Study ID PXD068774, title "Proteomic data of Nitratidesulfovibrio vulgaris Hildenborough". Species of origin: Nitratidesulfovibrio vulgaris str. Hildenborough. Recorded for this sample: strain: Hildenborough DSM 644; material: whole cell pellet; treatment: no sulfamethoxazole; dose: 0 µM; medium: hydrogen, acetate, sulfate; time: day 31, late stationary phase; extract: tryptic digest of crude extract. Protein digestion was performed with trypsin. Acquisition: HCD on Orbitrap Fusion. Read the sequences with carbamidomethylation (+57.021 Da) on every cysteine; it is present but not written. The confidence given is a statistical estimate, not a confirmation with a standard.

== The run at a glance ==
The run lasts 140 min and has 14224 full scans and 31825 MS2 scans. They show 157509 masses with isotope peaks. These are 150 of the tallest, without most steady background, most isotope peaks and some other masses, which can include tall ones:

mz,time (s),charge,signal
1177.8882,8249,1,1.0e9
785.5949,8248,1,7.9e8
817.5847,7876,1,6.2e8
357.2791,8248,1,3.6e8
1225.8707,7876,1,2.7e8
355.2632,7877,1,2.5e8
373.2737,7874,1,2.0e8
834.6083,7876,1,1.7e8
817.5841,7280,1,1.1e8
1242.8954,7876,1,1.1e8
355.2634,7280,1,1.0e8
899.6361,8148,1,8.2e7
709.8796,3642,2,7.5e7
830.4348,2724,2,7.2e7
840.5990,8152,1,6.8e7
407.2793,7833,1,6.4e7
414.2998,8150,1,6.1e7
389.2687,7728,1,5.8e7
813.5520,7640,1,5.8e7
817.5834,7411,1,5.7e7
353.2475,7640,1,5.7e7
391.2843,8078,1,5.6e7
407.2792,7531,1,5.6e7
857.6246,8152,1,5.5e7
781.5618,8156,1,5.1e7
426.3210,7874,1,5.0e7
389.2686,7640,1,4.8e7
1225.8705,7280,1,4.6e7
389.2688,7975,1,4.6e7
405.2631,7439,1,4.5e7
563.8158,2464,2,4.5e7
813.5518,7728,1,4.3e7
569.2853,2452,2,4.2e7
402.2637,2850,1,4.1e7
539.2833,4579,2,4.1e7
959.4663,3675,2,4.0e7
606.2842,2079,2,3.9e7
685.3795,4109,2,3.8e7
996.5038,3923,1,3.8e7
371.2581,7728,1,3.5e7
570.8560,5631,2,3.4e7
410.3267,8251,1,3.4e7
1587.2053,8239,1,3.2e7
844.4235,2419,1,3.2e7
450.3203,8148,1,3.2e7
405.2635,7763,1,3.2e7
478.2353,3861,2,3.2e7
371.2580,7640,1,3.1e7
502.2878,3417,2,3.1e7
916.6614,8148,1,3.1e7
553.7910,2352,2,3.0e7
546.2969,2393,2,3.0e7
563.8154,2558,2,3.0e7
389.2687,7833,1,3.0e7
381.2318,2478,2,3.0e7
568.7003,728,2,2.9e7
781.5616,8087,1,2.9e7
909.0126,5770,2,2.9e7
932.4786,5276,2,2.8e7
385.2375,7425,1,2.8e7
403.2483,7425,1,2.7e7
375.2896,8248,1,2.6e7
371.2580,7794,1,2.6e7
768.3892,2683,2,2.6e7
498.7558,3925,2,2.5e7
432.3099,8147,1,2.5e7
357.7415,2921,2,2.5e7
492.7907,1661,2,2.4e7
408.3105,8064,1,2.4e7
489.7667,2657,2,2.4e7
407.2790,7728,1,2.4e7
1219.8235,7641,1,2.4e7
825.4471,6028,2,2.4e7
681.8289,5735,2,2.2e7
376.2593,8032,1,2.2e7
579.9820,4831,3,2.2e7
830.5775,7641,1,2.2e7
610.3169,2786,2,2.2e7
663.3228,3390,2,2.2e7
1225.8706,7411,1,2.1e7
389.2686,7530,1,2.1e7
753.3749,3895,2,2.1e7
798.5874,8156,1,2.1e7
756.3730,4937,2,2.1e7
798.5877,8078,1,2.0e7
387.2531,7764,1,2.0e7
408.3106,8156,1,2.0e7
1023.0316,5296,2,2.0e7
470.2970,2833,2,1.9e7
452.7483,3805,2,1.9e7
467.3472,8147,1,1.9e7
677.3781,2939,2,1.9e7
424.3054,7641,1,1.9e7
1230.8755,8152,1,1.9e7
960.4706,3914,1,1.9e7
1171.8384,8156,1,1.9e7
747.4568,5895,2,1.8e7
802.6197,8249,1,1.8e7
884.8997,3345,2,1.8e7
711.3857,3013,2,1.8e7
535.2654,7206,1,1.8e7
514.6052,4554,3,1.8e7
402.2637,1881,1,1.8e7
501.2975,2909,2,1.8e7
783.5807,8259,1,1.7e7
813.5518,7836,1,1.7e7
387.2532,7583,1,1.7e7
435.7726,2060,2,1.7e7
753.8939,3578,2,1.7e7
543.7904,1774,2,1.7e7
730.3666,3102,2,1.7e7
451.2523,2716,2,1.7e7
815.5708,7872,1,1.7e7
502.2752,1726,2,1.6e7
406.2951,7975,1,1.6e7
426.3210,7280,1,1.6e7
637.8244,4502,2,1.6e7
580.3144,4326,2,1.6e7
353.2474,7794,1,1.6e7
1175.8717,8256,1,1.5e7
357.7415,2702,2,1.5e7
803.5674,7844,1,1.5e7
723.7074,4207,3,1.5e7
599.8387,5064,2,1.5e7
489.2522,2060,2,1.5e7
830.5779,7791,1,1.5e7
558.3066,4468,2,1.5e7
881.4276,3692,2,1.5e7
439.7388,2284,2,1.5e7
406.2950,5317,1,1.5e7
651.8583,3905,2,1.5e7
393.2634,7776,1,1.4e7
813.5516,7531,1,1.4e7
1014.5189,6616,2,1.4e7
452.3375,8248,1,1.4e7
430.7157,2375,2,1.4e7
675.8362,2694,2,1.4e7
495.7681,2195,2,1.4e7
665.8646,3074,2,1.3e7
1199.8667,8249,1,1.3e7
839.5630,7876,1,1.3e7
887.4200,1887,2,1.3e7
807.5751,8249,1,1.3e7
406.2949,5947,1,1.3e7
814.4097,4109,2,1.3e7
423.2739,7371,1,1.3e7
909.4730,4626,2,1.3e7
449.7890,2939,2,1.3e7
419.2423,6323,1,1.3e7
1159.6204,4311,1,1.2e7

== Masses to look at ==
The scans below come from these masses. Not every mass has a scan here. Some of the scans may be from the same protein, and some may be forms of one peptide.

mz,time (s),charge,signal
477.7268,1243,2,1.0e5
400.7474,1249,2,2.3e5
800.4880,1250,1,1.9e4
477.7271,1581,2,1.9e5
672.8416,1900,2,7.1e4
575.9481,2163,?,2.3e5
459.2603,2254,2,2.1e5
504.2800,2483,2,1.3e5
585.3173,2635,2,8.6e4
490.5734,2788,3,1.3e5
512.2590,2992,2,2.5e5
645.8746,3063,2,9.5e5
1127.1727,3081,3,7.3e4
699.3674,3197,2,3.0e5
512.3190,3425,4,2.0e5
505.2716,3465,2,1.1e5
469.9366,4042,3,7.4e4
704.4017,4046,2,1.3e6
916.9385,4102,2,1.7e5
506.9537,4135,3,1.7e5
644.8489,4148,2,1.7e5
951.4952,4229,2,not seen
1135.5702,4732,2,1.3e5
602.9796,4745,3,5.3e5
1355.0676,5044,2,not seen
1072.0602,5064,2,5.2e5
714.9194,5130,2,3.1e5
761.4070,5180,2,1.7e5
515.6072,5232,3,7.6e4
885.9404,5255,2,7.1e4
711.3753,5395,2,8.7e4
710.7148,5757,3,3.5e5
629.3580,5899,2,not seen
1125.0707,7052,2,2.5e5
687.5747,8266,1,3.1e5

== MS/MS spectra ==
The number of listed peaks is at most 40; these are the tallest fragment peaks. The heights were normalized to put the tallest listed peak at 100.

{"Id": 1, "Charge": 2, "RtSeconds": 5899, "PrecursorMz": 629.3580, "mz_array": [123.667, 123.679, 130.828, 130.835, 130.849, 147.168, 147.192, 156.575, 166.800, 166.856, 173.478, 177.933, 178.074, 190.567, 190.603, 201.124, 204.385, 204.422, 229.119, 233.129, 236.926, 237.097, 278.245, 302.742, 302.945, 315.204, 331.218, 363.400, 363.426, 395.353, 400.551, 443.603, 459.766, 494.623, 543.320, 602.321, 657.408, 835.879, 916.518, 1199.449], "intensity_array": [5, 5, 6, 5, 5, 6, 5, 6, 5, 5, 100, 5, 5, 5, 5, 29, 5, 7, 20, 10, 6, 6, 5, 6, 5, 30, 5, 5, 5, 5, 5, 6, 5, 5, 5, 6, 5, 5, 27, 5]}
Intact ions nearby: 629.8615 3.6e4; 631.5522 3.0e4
Identified fragments: 315.20 (y3 +PAK), 543.32 (y5 +LD), 916.52 (y8 +PYL), 229.12 (b2 +DL), 602.32 (b5 +LPY), 201.12 (a2)
ID: DLLPYLLDPAK
Confidence: confident
Not ruled out: none in contention
Source protein: CBS domain containing protein (Dvul_1330, A0A0H3A9Z9)

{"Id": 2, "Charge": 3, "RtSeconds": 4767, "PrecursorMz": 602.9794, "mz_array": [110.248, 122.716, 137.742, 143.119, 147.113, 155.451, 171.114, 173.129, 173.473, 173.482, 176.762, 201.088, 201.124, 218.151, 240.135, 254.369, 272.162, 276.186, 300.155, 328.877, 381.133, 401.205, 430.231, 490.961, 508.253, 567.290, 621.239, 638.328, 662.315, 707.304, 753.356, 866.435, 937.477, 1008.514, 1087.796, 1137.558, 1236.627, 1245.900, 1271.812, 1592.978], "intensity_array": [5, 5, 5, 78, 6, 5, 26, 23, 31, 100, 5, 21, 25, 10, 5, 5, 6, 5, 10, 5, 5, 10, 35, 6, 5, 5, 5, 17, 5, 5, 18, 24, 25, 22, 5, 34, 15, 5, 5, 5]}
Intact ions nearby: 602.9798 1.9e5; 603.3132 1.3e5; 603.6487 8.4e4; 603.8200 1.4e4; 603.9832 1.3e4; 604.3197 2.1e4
Identified fragments: 147.11 (y1 +K), 218.15 (y2 +A), 430.23 (y4 +PD), 567.29 (y5 +H), 638.33 (y6 +A), 753.36 (y7 +D), 866.44 (y8 +L), 937.48 (y9 +A), 1008.51 (y10 +A), 1137.56 (y11 +E), 1236.63 (y12 +V), 171.11 (b2 +AV), 201.12 (y2-17), 240.14 (b3-18), 143.12 (a2), 201.09 (AE internal), 272.16 (SLA internal), 300.16 (AEV internal), 401.21 (SLAE internal)
ID: AVSLAEVEAALDAHPDAK
Confidence: confident
Not ruled out: none in contention
Source protein: Aminotransferase, class V (DVU_0494, Q72ES5)

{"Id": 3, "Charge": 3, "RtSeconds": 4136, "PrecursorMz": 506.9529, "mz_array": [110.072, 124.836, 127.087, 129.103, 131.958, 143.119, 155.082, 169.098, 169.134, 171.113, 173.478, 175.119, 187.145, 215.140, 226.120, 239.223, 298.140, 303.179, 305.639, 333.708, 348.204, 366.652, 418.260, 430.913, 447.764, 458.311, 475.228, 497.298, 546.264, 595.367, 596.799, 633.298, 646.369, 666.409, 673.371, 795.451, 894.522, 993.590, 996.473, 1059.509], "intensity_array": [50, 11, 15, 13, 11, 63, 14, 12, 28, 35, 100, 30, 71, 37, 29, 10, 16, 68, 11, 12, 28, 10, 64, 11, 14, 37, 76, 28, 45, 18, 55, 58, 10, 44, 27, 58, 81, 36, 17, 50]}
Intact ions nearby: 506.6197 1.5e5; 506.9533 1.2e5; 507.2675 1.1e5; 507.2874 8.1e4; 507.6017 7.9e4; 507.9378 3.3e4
Identified fragments: 175.12 (y1 +R), 458.31 (y4 +ALV), 595.37 (y5 +H), 666.41 (y6 +A), 333.71 (y6(2+)), 795.45 (y7 +E), 894.52 (y8 +V), 447.76 (y8(2+)), 993.59 (y9 +V), 497.30 (y9(2+)), 430.91 (y12(3+) +PAE), 171.11 (b2 +VA), 143.12 (a2), 226.12 (AGP internal), 298.14 (PAE internal), 110.07 (Imm-H)
ID: VAGPAEVVEAHALVR via the M+1 peak
Confidence: confident
Not ruled out: none in contention
Source protein: Triosephosphate isomerase (tpiA, Q72BF9)

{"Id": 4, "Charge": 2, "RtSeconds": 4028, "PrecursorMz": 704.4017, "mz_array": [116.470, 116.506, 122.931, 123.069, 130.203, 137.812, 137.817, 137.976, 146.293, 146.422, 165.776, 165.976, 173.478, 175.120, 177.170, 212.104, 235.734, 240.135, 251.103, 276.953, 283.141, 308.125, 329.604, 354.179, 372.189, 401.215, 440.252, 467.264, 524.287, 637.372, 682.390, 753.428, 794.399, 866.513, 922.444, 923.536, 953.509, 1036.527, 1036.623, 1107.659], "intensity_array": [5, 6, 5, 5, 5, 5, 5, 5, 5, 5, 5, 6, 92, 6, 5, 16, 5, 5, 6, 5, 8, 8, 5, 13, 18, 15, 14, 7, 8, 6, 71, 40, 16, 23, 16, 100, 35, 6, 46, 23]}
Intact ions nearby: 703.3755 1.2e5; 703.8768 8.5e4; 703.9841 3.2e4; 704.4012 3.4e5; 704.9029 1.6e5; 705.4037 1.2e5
Identified fragments: 175.12 (y1 +R), 401.22 (y3 +PE), 682.39 (y6 +PLA), 753.43 (y7 +A), 866.51 (y8 +L), 923.54 (y9 +G), 1036.62 (y10 +L), 1107.66 (y11 +A), 372.19 (b5), 212.10 (b3-18), 283.14 (b4-18), 354.18 (b5-18), 467.26 (b6-18), 524.29 (b7-18), 637.37 (b8-18)
ID: AGTAALGLAPLAPER
Confidence: confident
Not ruled out: none in contention
Source protein: Aminotransferase, class V (DVU_0494, Q72ES5)

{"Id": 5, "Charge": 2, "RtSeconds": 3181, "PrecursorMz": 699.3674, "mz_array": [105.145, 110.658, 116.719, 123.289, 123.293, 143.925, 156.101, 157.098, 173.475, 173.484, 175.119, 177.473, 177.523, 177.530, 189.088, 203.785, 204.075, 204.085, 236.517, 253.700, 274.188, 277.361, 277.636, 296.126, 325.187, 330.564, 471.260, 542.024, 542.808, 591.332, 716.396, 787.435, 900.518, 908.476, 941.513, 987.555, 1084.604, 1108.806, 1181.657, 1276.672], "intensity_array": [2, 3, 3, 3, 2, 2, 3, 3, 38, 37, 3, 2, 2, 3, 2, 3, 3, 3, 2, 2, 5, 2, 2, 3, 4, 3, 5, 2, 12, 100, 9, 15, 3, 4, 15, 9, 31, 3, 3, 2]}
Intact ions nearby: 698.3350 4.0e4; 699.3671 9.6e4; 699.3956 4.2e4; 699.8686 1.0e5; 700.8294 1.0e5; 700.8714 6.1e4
Identified fragments: 175.12 (y1 +R), 274.19 (y2 +V), 716.40 (y6), 787.44 (y7 +A), 900.52 (y8 +I), 987.56 (y9 +S), 1084.60 (y10 +P), 542.81 (y10(2+)), 1181.66 (y11 +P), 591.33 (y11(2+)), 296.13 (b3-18), 189.09 (a2)
ID: DTPPSIALEAEVR
Confidence: confident
Not ruled out: none in contention
Source protein: Cyclic pyranopterin monophosphate synthase (moaC, Q72FC5)

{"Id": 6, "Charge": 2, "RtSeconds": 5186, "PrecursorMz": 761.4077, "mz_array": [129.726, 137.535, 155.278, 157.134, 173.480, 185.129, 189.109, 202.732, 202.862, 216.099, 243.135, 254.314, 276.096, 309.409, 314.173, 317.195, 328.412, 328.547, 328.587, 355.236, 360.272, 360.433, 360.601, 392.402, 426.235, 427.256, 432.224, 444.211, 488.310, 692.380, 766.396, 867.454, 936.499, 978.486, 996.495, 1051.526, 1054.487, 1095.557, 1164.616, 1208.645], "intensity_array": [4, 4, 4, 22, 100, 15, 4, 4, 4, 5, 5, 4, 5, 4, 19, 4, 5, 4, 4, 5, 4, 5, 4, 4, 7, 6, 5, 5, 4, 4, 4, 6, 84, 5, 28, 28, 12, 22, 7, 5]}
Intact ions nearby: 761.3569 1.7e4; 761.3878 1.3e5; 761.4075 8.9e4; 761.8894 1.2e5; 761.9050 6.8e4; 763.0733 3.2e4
Identified fragments: 488.31 (y4), 766.40 (y6 +DY), 867.45 (y7 +T), 996.50 (y8 +E), 1095.56 (y9 +V), 1208.65 (y10 +L), 185.13 (b2 +AL), 314.17 (b3 +E), 427.26 (b4 +L), 978.49 (y8-18), 157.13 (a2)
ID: ALELVETDYDLLK
Confidence: confident
Not ruled out: none in contention
Source protein: histidine kinase (DVU_1958, Q72AN4)

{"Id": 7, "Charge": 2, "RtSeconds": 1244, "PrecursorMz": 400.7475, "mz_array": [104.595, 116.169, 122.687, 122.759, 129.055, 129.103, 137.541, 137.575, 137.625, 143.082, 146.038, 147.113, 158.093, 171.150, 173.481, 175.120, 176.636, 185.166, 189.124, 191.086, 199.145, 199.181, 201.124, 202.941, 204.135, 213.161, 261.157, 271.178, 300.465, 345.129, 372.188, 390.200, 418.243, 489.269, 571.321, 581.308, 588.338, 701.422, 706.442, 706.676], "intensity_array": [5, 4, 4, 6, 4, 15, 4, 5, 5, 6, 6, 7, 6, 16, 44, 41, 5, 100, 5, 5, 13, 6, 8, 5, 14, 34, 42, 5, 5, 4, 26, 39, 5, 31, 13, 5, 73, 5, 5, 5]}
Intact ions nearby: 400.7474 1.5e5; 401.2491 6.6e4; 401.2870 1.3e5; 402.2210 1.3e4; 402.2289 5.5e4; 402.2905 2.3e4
Identified fragments: 147.11 (y1 +K), 204.14 (y2 +G), 261.16 (y3 +G), 390.20 (y4 +E), 489.27 (y5 +V), 588.34 (y6 +V), 701.42 (y7 +I), 213.16 (b2 +VI), 129.10 (y1-18), 372.19 (y4-18), 185.17 (a2), 171.15 (VV-28 internal), 199.15 (VV internal)
ID: VIVVEGGK
Confidence: confident
Not ruled out: none in contention
Source protein: Aminotransferase, class V (DVU_0494, Q72ES5)

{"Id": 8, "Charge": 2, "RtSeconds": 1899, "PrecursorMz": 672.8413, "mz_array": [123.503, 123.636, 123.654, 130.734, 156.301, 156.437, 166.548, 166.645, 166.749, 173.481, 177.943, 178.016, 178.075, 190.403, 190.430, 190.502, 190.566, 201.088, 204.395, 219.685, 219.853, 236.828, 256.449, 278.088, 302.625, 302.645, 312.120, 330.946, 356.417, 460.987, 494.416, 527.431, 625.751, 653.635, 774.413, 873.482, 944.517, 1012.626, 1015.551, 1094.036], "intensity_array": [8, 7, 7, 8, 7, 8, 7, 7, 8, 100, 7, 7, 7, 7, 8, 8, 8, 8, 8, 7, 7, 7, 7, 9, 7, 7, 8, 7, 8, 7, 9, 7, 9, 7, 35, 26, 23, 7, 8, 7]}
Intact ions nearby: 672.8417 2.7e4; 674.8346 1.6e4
Identified fragments: 774.41 (y7), 873.48 (y8 +V), 944.52 (y9 +A), 1015.55 (y10 +A), 201.09 (b2 +EA), 312.12 (b3-18)
ID: EAEAAVESAALQR
Confidence: probable
Not ruled out: none in contention
Source protein: Efflux transporter, RND family, MFP subunit (DVU_0437, Q72EY1)

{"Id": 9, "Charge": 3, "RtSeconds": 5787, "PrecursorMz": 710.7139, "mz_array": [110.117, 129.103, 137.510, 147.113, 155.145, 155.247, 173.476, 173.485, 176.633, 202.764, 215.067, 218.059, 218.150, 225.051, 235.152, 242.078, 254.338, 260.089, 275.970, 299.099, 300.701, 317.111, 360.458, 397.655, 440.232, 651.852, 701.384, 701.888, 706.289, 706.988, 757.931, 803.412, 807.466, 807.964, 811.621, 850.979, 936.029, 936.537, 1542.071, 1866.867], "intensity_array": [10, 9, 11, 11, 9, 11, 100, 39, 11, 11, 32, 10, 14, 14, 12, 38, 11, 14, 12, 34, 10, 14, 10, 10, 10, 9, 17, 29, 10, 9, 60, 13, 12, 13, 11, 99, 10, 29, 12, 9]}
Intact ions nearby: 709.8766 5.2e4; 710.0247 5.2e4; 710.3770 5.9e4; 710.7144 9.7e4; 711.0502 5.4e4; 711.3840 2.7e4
Identified fragments: none
ID: none found

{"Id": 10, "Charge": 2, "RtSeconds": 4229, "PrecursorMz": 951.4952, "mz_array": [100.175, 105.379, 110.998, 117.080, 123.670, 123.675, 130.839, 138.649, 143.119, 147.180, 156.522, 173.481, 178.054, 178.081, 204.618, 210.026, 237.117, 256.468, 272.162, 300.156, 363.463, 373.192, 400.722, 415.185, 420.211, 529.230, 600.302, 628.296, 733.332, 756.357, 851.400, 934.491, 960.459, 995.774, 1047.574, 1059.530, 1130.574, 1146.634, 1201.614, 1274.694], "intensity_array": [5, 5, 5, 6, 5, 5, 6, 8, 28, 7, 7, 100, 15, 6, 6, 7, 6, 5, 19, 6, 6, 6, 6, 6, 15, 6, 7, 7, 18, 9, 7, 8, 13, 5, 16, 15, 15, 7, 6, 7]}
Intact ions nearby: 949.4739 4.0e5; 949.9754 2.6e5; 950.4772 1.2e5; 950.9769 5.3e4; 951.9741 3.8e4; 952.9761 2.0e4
Identified fragments: none
ID: no confident match

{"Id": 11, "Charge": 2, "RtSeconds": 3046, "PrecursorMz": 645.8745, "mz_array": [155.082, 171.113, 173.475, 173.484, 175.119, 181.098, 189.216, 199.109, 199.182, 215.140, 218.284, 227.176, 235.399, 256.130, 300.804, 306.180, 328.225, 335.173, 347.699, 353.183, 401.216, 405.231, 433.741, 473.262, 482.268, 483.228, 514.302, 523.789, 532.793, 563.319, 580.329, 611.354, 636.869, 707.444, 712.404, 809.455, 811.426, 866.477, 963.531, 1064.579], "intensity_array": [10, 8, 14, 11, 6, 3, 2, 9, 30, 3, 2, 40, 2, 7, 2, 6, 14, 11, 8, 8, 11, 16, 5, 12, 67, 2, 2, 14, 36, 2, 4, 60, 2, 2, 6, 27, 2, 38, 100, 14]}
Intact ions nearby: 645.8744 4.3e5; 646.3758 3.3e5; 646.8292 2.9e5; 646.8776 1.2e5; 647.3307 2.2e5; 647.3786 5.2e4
Identified fragments: 175.12 (y1 +R), 401.22 (y3 +PE), 514.30 (y4 +L), 611.35 (y5 +P), 712.40 (y6 +T), 809.46 (y7 +P), 405.23 (y7(2+)), 866.48 (y8 +G), 433.74 (y8(2+)), 963.53 (y9 +P), 482.27 (y9(2+)), 1064.58 (y10 +T), 532.79 (y10(2+)), 227.18 (b2 +LL), 328.23 (b3 +T), 347.70 (y6-18(2+)), 473.26 (y9-18(2+)), 523.79 (y10-18(2+)), 580.33 (y11-18(2+)), 199.18 (a2), 636.87 (p-18(2+)), 155.08 (PG internal), 171.11 (TP-28 internal), 181.10 (TP-18 internal), 199.11 (TP internal), 215.14 (LT internal), 256.13 (TPG internal), 353.18 (TPGP internal), 563.32 (PGPTPL internal)
ID: LLTPGPTPLPER
Confidence: confident
Not ruled out: none in contention
Source protein: Aminotransferase, class V (DVU_0494, Q72ES5)

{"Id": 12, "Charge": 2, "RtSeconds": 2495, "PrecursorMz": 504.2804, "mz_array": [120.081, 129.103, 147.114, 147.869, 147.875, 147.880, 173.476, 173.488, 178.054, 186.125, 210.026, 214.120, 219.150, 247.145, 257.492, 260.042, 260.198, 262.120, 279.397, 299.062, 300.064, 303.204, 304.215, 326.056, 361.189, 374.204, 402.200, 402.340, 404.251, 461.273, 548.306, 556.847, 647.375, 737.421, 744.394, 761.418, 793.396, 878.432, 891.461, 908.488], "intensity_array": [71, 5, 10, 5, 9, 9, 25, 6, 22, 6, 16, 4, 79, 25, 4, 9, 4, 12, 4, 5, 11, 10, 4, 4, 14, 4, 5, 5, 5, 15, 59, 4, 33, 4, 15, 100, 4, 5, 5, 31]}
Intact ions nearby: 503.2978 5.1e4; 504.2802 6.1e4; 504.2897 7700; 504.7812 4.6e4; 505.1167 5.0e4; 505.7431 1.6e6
Identified fragments: 147.11 (y1 +K), 303.20 (y3 +GV), 404.25 (y4 +T), 461.27 (y5 +G), 548.31 (y6 +S), 647.38 (y7 +V), 761.42 (y8 +N), 908.49 (y9 +F), 247.15 (b2 +VF), 361.19 (b3 +N), 129.10 (y1-18), 744.39 (y8-17), 891.46 (y9-17), 219.15 (a2), 186.13 (NV-28 internal), 214.12 (NV internal), 262.12 (FN internal), 120.08 (Imm-F)
ID: VFNVSGTGVK
Confidence: confident
Not ruled out: none in contention
Source protein: Glycosyl transferase, group 1 family protein (DVU_0561, Q72EL7)

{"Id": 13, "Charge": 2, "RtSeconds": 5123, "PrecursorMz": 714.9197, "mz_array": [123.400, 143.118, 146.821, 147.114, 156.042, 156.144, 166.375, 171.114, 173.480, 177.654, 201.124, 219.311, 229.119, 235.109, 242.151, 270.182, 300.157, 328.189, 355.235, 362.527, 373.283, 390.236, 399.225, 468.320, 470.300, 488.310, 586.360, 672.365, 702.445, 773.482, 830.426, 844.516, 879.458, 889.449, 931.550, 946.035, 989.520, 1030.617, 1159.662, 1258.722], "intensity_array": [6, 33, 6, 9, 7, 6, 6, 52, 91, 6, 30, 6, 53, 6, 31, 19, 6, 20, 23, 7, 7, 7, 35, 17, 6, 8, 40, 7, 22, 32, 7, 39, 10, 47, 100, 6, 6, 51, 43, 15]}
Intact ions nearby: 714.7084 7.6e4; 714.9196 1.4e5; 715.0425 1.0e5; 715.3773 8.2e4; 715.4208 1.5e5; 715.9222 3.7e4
Identified fragments: 147.11 (y1 +K), 373.28 (y3 +LL), 488.31 (y4 +D), 702.45 (y6 +TL), 773.48 (y7 +A), 844.52 (y8 +A), 931.55 (y9 +S), 1030.62 (y10 +V), 1159.66 (y11 +E), 1258.72 (y12 +V), 171.11 (b2 +AV), 270.18 (b3 +V), 399.23 (b4 +E), 470.30 (y4-18), 143.12 (a2), 201.12 (VE-28 internal), 229.12 (VE internal), 328.19 (VVE internal)
ID: AVVEVSAATLDLLK
Confidence: confident
Not ruled out: none in contention
Source protein: Cyclic pyranopterin monophosphate synthase (moaC, Q72FC5)
Probable co-eluting peptide: AAVILISDGEANVGMDPVTAAK (3+, m/z 714.71): 242.15 (b3), 355.24 (b4), 390.24 (y4), 468.32 (b5), 586.36 (y6), 889.45 (y9)

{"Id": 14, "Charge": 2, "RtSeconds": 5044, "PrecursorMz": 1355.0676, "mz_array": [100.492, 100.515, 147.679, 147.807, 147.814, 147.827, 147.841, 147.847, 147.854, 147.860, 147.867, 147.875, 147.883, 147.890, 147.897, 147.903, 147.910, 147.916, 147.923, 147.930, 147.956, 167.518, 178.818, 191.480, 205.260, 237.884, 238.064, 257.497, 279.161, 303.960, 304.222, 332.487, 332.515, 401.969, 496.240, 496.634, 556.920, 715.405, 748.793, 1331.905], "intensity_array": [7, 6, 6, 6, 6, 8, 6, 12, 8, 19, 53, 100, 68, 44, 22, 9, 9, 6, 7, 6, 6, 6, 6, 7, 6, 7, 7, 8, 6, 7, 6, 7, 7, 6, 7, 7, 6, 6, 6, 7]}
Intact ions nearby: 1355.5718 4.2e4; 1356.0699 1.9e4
Identified fragments: none
ID: no peptide assigned

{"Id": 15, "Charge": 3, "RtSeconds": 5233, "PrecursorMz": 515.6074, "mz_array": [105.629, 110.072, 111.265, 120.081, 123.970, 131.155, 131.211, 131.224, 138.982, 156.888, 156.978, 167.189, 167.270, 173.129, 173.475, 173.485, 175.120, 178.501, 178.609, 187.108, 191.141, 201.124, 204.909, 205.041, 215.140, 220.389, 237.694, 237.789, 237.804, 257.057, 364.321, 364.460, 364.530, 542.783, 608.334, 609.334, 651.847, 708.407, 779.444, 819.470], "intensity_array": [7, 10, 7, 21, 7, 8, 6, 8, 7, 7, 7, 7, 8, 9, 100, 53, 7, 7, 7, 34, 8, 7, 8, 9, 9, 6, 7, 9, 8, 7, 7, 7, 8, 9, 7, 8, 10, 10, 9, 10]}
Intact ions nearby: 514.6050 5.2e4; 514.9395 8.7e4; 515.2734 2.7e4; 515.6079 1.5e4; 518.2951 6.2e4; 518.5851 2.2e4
Identified fragments: 175.12 (y1 +R), 609.33 (y5), 708.41 (y6 +V), 779.44 (y7 +A), 608.33 (y11(2+)), 651.85 (y12(2+) +S), 542.78 (y10-18(2+)), 215.14 (a2), 110.07 (Imm-H)
ID: ELSLEGHAVLTGYR
Confidence: probable
Not ruled out: none in contention
Source protein: Glycosyl transferase, group 1 family protein (DVU_0561, Q72EL7)

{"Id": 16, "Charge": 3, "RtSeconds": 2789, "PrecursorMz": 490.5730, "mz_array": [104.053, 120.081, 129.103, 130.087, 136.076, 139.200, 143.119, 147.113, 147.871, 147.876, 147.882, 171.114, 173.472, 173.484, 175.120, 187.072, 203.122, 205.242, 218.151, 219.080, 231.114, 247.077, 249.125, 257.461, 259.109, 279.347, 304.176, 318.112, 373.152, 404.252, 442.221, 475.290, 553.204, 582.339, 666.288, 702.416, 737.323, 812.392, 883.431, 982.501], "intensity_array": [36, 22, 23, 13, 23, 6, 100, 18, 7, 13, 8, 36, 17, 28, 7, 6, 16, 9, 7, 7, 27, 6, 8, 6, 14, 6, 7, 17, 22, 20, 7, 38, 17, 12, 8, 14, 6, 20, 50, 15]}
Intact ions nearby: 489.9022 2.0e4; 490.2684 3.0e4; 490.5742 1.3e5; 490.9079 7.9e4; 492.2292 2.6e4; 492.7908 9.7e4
Identified fragments: 147.11 (y1 +K), 218.15 (y2 +A), 582.34 (y5 +HNI), 812.39 (y7 +DD), 883.43 (y8 +A), 442.22 (y8(2+)), 982.50 (y9 +V), 171.11 (b2 +AV), 129.10 (y1-18), 130.09 (y1-17), 143.12 (a2), 187.07 (AD internal), 219.08 (DM-28 internal), 247.08 (DM internal), 318.11 (ADM internal), 104.05 (Imm-M)
ID: AVADMVADDHNIAK
Confidence: confident
Not ruled out: none in contention
Source protein: Glycosyl transferase, group 1 family protein (DVU_0561, Q72EL7)

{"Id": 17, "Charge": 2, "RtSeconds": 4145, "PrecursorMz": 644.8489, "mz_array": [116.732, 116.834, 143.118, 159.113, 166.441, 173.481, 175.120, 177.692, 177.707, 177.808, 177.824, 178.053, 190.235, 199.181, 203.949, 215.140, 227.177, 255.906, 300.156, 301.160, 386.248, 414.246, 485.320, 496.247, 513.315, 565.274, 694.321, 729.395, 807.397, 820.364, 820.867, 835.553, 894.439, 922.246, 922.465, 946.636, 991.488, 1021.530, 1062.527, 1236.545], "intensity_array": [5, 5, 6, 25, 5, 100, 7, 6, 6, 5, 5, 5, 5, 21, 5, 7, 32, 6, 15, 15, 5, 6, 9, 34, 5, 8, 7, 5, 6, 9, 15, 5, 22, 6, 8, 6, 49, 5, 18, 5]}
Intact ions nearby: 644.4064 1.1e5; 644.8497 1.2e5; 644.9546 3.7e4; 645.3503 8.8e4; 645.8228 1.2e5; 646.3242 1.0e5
Identified fragments: 175.12 (y1 +R), 565.27 (y4 +NEF), 694.32 (y5 +E), 807.40 (y6 +L), 894.44 (y7 +S), 991.49 (y8 +P), 496.25 (y8(2+)), 1062.53 (y9 +A), 227.18 (b2 +LL), 199.18 (a2)
ID: LLAPSLENEFR
Confidence: confident
Not ruled out: none in contention
Source protein: S1 RNA binding domain protein (DVU_2246, Q729V2)

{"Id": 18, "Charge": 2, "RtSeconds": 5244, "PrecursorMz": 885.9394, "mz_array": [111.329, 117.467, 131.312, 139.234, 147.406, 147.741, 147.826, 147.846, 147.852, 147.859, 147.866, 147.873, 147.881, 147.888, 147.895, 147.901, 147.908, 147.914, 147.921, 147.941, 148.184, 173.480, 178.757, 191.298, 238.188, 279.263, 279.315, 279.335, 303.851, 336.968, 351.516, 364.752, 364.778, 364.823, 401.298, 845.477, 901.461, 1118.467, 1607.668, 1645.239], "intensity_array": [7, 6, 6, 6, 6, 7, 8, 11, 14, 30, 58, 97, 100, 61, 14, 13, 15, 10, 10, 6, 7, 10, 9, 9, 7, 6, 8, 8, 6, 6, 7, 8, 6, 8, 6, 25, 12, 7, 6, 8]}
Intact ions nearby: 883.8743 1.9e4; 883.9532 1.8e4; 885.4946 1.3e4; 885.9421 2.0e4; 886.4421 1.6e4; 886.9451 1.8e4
Identified fragments: none
ID: no peptide assigned

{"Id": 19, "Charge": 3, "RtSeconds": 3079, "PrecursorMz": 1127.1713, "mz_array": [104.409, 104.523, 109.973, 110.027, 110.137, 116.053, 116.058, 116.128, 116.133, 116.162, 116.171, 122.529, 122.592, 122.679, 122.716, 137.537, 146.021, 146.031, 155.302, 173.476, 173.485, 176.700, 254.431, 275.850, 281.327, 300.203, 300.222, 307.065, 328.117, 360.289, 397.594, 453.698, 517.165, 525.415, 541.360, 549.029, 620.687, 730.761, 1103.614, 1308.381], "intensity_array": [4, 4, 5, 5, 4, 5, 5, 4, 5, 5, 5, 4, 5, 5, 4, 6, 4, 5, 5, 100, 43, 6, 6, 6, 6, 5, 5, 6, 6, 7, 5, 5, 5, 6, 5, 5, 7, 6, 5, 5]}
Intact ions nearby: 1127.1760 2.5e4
Identified fragments: none
ID: not identified

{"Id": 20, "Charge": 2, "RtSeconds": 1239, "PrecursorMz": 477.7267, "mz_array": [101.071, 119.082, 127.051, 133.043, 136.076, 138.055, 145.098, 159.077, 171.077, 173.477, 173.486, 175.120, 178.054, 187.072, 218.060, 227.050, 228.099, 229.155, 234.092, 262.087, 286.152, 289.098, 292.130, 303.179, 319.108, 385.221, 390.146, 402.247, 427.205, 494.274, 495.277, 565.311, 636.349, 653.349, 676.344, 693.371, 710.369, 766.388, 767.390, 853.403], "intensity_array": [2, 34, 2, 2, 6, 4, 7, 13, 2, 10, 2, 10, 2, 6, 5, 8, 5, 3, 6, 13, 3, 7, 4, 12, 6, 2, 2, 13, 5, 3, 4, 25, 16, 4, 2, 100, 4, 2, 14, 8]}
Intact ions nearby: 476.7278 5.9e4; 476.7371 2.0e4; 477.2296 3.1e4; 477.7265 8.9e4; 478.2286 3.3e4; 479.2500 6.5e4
Identified fragments: 175.12 (y1 +R), 303.18 (y3 +GA), 402.25 (y4 +V), 565.31 (y5 +Y), 636.35 (y6 +A), 693.37 (y7 +G), 853.40 (y8 +C), 427.21 (y8(2+)), 262.09 (b2 +TC), 319.11 (b3 +G), 390.15 (b4 +A), 286.15 (y3-17), 385.22 (y4-17), 676.34 (y7-17), 234.09 (a2), 218.06 (CG internal), 289.10 (CGA internal), 292.13 (GAY internal), 133.04 (Imm-C(cam)), 136.08 (Imm-Y)
ID: TCGAYVGAR
Confidence: confident
Not ruled out: none in contention
Source protein: Aminotransferase, class V (DVU_0494, Q72ES5)

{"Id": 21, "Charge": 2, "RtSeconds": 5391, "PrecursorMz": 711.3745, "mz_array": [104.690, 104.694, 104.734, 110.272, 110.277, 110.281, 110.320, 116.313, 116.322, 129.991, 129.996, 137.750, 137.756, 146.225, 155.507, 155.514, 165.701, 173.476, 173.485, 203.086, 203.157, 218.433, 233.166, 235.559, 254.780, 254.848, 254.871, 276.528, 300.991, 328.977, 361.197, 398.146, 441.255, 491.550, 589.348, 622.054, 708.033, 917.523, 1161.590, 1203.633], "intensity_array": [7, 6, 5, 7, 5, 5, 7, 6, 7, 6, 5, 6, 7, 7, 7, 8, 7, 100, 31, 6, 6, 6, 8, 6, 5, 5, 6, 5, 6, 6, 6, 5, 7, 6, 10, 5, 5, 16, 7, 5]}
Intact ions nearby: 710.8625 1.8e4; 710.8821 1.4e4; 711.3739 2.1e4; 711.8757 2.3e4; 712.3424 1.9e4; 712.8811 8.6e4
Identified fragments: 589.35 (y5), 917.52 (y9), 1161.59 (y11 +DE), 233.17 (a2)
ID: LFDEGGTIPFVAR
Confidence: likely
Not ruled out: none in contention
Source protein: S1 RNA binding domain protein (DVU_2246, Q729V2), if the peptide is right

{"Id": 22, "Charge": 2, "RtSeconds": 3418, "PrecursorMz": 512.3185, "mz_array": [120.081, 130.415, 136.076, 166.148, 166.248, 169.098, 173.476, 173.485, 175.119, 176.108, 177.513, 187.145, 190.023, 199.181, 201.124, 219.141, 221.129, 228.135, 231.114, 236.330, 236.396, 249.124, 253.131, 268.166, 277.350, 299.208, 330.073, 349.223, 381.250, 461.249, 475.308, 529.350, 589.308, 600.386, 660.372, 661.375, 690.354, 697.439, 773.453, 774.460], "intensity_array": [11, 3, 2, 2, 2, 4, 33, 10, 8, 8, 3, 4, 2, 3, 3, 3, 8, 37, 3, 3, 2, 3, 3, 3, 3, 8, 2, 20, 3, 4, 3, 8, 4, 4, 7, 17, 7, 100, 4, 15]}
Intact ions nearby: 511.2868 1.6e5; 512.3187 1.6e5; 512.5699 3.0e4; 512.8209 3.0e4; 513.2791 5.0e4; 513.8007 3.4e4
Identified fragments: 175.12 (y1 +R), 529.35 (y5), 600.39 (y6 +A), 697.44 (y7 +P), 349.22 (y7(2+)), 228.14 (b3 +GGL), 169.10 (PA internal), 268.17 (VPA internal), 381.25 (LVPA internal)
ID: GGLVPAAVIAR
Confidence: likely
Not ruled out: none in contention
Source protein: Xanthine-guanine phosphoribosyltransferase (gpt, Q72D63), if the peptide is right

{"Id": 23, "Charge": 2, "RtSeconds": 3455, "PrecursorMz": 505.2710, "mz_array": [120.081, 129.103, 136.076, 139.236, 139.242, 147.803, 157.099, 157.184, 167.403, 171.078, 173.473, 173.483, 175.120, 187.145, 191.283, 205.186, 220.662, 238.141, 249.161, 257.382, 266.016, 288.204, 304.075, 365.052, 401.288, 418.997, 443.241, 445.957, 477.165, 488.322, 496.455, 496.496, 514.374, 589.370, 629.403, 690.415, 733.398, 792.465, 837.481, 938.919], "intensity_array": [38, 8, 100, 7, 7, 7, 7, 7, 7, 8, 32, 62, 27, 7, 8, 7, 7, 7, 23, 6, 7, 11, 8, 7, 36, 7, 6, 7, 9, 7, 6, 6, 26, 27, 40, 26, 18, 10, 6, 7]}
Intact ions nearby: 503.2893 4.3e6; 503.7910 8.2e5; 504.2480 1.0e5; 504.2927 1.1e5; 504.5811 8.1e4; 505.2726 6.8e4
Identified fragments: 175.12 (y1 +R), 288.20 (y2 +L), 401.29 (y3 +L), 488.32 (y4 +S), 589.37 (y5 +T), 690.42 (y6 +T), 837.48 (y7 +F), 120.08 (Imm-F)
ID: GDFTTSLLR
Confidence: confident
Not ruled out: none in contention
Source protein: Release factor glutamine methyltransferase (prmC, Q727D9)

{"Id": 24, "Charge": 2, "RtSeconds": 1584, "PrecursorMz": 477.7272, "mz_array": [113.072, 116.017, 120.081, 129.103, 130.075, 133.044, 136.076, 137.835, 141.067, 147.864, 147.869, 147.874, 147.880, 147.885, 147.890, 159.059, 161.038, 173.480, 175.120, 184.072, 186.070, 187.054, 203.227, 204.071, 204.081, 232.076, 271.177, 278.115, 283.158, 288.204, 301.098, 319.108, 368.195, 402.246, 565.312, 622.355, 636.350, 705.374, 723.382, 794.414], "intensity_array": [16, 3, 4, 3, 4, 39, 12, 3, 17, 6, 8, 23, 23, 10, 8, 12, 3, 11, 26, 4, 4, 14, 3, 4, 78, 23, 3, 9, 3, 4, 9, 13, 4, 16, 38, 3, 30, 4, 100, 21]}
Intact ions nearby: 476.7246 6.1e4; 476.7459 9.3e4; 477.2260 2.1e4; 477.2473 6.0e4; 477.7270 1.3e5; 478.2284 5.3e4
Same precursor as scan 20, but 6 min later. Recurring here: that scan's b3, y1, y4, y5 and y6.
Identified fragments: 175.12 (y1 +R), 402.25 (y4 +VGA), 565.31 (y5 +Y), 283.16 (y5(2+)), 636.35 (y6 +A), 319.11 (b3 +TCG), 301.10 (b3-18), 133.04 (Imm-C(cam)), 136.08 (Imm-Y)
ID: TCGAYVGAR
Confidence: probable
Not ruled out: none in contention
Source protein: Aminotransferase, class V (DVU_0494, Q72ES5)

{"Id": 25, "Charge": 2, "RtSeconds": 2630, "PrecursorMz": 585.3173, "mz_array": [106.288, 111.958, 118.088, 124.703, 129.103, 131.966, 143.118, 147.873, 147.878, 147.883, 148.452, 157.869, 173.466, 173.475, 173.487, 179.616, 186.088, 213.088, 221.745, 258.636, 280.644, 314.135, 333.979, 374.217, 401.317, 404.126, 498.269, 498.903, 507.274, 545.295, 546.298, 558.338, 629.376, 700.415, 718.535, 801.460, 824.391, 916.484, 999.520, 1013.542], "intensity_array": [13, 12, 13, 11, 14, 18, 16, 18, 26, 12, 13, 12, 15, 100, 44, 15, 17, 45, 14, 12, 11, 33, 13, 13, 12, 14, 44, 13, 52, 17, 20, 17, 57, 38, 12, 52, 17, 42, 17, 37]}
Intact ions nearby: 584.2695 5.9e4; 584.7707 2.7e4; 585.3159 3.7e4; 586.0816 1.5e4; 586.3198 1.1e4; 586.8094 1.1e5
Identified fragments: 374.22 (y4), 558.34 (y6 +AL), 629.38 (y7 +A), 700.42 (y8 +A), 801.46 (y9 +T), 916.48 (y10 +D), 1013.54 (y11 +P), 507.27 (y11(2+)), 498.27 (y11-18(2+)), 129.10 (a2), 314.14 (PDT internal)
ID: GVPDTAAALAGAR
Confidence: confident
Not ruled out: none in contention
Source protein: S1 RNA binding domain protein (DVU_2246, Q729V2)

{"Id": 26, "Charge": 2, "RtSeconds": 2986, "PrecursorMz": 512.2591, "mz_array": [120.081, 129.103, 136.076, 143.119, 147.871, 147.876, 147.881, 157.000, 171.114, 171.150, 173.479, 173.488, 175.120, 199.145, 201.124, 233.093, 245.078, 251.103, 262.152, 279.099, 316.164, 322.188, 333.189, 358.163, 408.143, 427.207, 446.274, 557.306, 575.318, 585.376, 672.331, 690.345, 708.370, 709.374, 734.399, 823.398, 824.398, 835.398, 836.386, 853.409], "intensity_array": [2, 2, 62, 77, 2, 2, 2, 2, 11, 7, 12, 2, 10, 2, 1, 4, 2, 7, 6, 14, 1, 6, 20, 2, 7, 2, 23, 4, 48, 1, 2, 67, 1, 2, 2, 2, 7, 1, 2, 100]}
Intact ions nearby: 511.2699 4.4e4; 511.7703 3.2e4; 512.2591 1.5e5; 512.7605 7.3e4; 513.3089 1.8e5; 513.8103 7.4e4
Identified fragments: 175.12 (y1 +R), 262.15 (y2 +S), 333.19 (y3 +A), 446.27 (y4 +L), 575.32 (y5 +E), 690.35 (y6 +D), 853.41 (y7 +Y), 427.21 (y7(2+)), 171.11 (b2 +GI), 557.31 (y5-18), 672.33 (y6-18), 835.40 (y7-18), 836.39 (y7-17), 316.16 (b3-18), 143.12 (a2), 245.08 (DE internal), 251.10 (YD-28 internal), 279.10 (YD internal), 358.16 (DEL internal), 408.14 (YDE internal), 136.08 (Imm-Y)
ID: GIYDELASR
Confidence: confident
Not ruled out: none in contention
Source protein: Glycosyl transferase, group 1 family protein (DVU_0561, Q72EL7)

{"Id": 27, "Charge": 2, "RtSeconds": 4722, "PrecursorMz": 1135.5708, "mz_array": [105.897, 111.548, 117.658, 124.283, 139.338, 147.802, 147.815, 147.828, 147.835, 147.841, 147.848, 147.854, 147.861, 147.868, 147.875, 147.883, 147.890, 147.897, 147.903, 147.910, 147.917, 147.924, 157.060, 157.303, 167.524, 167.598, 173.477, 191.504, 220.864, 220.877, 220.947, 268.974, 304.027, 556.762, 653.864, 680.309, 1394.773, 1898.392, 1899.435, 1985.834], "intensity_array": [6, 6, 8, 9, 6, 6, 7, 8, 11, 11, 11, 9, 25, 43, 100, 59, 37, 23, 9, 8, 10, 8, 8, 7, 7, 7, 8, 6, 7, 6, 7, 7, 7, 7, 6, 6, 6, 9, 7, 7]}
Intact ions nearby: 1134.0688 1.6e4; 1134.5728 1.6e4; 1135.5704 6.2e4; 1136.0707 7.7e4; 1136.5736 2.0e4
Identified fragments: none
ID: not identified

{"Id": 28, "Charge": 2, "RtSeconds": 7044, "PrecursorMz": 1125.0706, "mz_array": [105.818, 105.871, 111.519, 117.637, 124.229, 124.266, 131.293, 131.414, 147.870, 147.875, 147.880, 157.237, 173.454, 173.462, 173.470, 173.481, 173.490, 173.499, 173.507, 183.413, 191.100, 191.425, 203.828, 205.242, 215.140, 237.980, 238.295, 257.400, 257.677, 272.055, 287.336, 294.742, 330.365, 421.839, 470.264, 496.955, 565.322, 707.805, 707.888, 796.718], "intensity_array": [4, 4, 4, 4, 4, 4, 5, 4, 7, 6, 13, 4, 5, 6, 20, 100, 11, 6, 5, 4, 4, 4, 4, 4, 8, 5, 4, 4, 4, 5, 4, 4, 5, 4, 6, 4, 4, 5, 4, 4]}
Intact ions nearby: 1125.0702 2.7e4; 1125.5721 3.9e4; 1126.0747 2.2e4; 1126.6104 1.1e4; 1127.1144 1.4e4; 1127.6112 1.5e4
Identified fragments: 215.14 (y2 +PV), 470.26 (y5 +PGT)
ID: DYIETGLAAYEAALQVAPGTPV
Confidence: possible
Not ruled out: none in contention
Source protein: Aminotransferase, class V (DVU_0494, Q72ES5), if the peptide is right

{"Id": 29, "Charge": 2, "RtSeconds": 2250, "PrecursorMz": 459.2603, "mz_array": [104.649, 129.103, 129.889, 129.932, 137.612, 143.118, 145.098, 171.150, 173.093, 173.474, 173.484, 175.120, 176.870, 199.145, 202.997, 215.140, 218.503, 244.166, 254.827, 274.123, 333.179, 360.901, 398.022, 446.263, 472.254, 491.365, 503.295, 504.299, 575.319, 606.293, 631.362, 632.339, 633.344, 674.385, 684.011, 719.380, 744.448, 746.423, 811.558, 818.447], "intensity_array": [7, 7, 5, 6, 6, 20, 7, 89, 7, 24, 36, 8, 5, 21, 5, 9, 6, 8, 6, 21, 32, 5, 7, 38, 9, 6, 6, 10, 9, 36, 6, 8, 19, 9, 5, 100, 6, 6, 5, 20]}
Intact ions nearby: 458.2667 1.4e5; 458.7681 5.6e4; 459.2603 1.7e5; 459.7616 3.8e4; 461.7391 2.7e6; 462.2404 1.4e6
Identified fragments: 333.18 (y3 +GEK), 446.26 (y4 +I), 606.29 (y5 +C), 719.38 (y6 +L), 818.45 (y7 +V), 199.15 (b2 +VV), 129.10 (y1-18), 171.15 (a2), 274.12 (LC internal)
ID: VVLCIGEK
Confidence: confident
Not ruled out: none in contention
Source protein: Triosephosphate isomerase (tpiA, Q72BF9)

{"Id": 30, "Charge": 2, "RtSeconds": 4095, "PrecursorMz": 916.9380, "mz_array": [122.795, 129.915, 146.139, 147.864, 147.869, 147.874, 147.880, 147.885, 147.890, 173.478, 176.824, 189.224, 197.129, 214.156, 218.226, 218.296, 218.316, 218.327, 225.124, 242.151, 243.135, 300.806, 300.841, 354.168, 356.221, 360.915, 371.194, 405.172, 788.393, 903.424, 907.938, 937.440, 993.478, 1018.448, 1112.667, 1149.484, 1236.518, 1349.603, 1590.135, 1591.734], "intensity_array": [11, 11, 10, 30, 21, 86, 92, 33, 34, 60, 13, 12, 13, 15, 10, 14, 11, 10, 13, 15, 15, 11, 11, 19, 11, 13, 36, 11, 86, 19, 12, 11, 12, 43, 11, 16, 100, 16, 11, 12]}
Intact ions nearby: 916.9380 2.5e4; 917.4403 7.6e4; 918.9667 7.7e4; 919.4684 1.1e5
Identified fragments: 788.39 (y8), 903.42 (y9 +D), 1018.45 (y10 +D), 1149.48 (y11 +M), 1236.52 (y12 +S), 1349.60 (y13 +L), 1591.73 (y15 +EL), 242.15 (b2 +QL), 371.19 (b3 +E), 225.12 (b2-17), 354.17 (b3-17), 214.16 (a2), 907.94 (p-18(2+)), 243.14 (LE internal), 356.22 (LEL internal)
ID: QLELLSMDDGPTAESAR
Confidence: confident
Not ruled out: none in contention
Source protein: Substrate-binding protein, putative (DVU_0738, Q72E41)

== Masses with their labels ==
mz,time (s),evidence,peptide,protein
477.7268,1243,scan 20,TCGAYVGAR,"Aminotransferase, class V (Q72ES5)"
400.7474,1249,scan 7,VIVVEGGK,"Aminotransferase, class V (Q72ES5)"
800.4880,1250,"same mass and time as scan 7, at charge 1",VIVVEGGK,"Aminotransferase, class V (Q72ES5)"
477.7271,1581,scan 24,TCGAYVGAR,"Aminotransferase, class V (Q72ES5)"
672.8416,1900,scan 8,EAEAAVESAALQR,"Efflux transporter, RND family, MFP subunit (Q72EY1)"
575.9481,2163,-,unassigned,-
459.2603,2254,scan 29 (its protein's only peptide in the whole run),VVLCIGEK,tpiA (rests on one peptide)
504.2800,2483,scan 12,VFNVSGTGVK,"Glycosyl transferase, group 1 family protein (Q72EL7)"
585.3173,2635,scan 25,GVPDTAAALAGAR,S1 RNA binding domain protein (Q729V2)
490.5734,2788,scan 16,AVADMVADDHNIAK,"Glycosyl transferase, group 1 family protein (Q72EL7)"
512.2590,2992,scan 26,GIYDELASR,"Glycosyl transferase, group 1 family protein (Q72EL7)"
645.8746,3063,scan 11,LLTPGPTPLPER,"Aminotransferase, class V (Q72ES5)"
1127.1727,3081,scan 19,unassigned,-
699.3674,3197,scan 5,DTPPSIALEAEVR,moaC
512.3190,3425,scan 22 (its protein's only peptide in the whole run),GGLVPAAVIAR (uncertain),"gpt, if the peptide is right (rests on one peptide)"
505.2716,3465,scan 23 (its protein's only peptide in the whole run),GDFTTSLLR,prmC (rests on one peptide)
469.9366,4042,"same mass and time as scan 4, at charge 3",AGTAALGLAPLAPER,"Aminotransferase, class V (Q72ES5)"
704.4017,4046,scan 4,AGTAALGLAPLAPER,"Aminotransferase, class V (Q72ES5)"
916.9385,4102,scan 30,QLELLSMDDGPTAESAR,"Substrate-binding protein, putative (Q72E41)"
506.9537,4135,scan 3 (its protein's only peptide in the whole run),VAGPAEVVEAHALVR via the M+1 peak,tpiA (rests on one peptide)
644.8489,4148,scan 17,LLAPSLENEFR,S1 RNA binding domain protein (Q729V2)
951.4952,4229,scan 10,unassigned,-
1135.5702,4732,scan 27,unassigned,-
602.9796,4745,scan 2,AVSLAEVEAALDAHPDAK,"Aminotransferase, class V (Q72ES5)"
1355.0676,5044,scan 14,unassigned,-
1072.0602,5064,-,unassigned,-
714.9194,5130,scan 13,AVVEVSAATLDLLK,moaC
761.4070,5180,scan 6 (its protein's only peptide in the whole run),ALELVETDYDLLK,histidine kinase (Q72AN4) (rests on one peptide)
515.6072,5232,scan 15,ELSLEGHAVLTGYR,"Glycosyl transferase, group 1 family protein (Q72EL7)"
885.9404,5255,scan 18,unassigned,-
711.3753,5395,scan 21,LFDEGGTIPFVAR (uncertain),"S1 RNA binding domain protein (Q729V2), if the peptide is right"
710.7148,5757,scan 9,unassigned,-
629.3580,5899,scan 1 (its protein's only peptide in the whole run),DLLPYLLDPAK,CBS domain containing protein (A0A0H3A9Z9) (rests on one peptide)
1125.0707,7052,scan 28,DYIETGLAAYEAALQVAPGTPV (uncertain),"Aminotransferase, class V (Q72ES5), if the peptide is right"
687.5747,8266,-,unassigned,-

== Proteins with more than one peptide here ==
- Scans 2, 4, 7, 11, 20 and 24: 5 peptides of Aminotransferase, class V (DVU_0494, Q72ES5). These scans cover residues 7-18, 81-88, 114-131, 276-290 and 359-367 of its 389 residues. Scan 28 may belong here too.
- Scans 3 and 29: 2 peptides of Triosephosphate isomerase (tpiA, Q72BF9). These scans cover residues 125-132 and 180-194 of its 251 residues.
- Scans 5 and 13: 2 peptides of Cyclic pyranopterin monophosphate synthase (moaC, Q72FC5). These scans cover residues 35-48 and 95-107 of its 161 residues.
- Scans 12, 15, 16 and 26: 4 peptides of Glycosyl transferase, group 1 family protein (DVU_0561, Q72EL7). These scans cover residues 36-45, 146-159, 241-254 and 355-363 of its 367 residues.
- Scans 17 and 25: 2 peptides of S1 RNA binding domain protein (DVU_2246, Q729V2). These scans cover residues 155-167 and 284-294 of its 723 residues. Scan 21 may belong here too.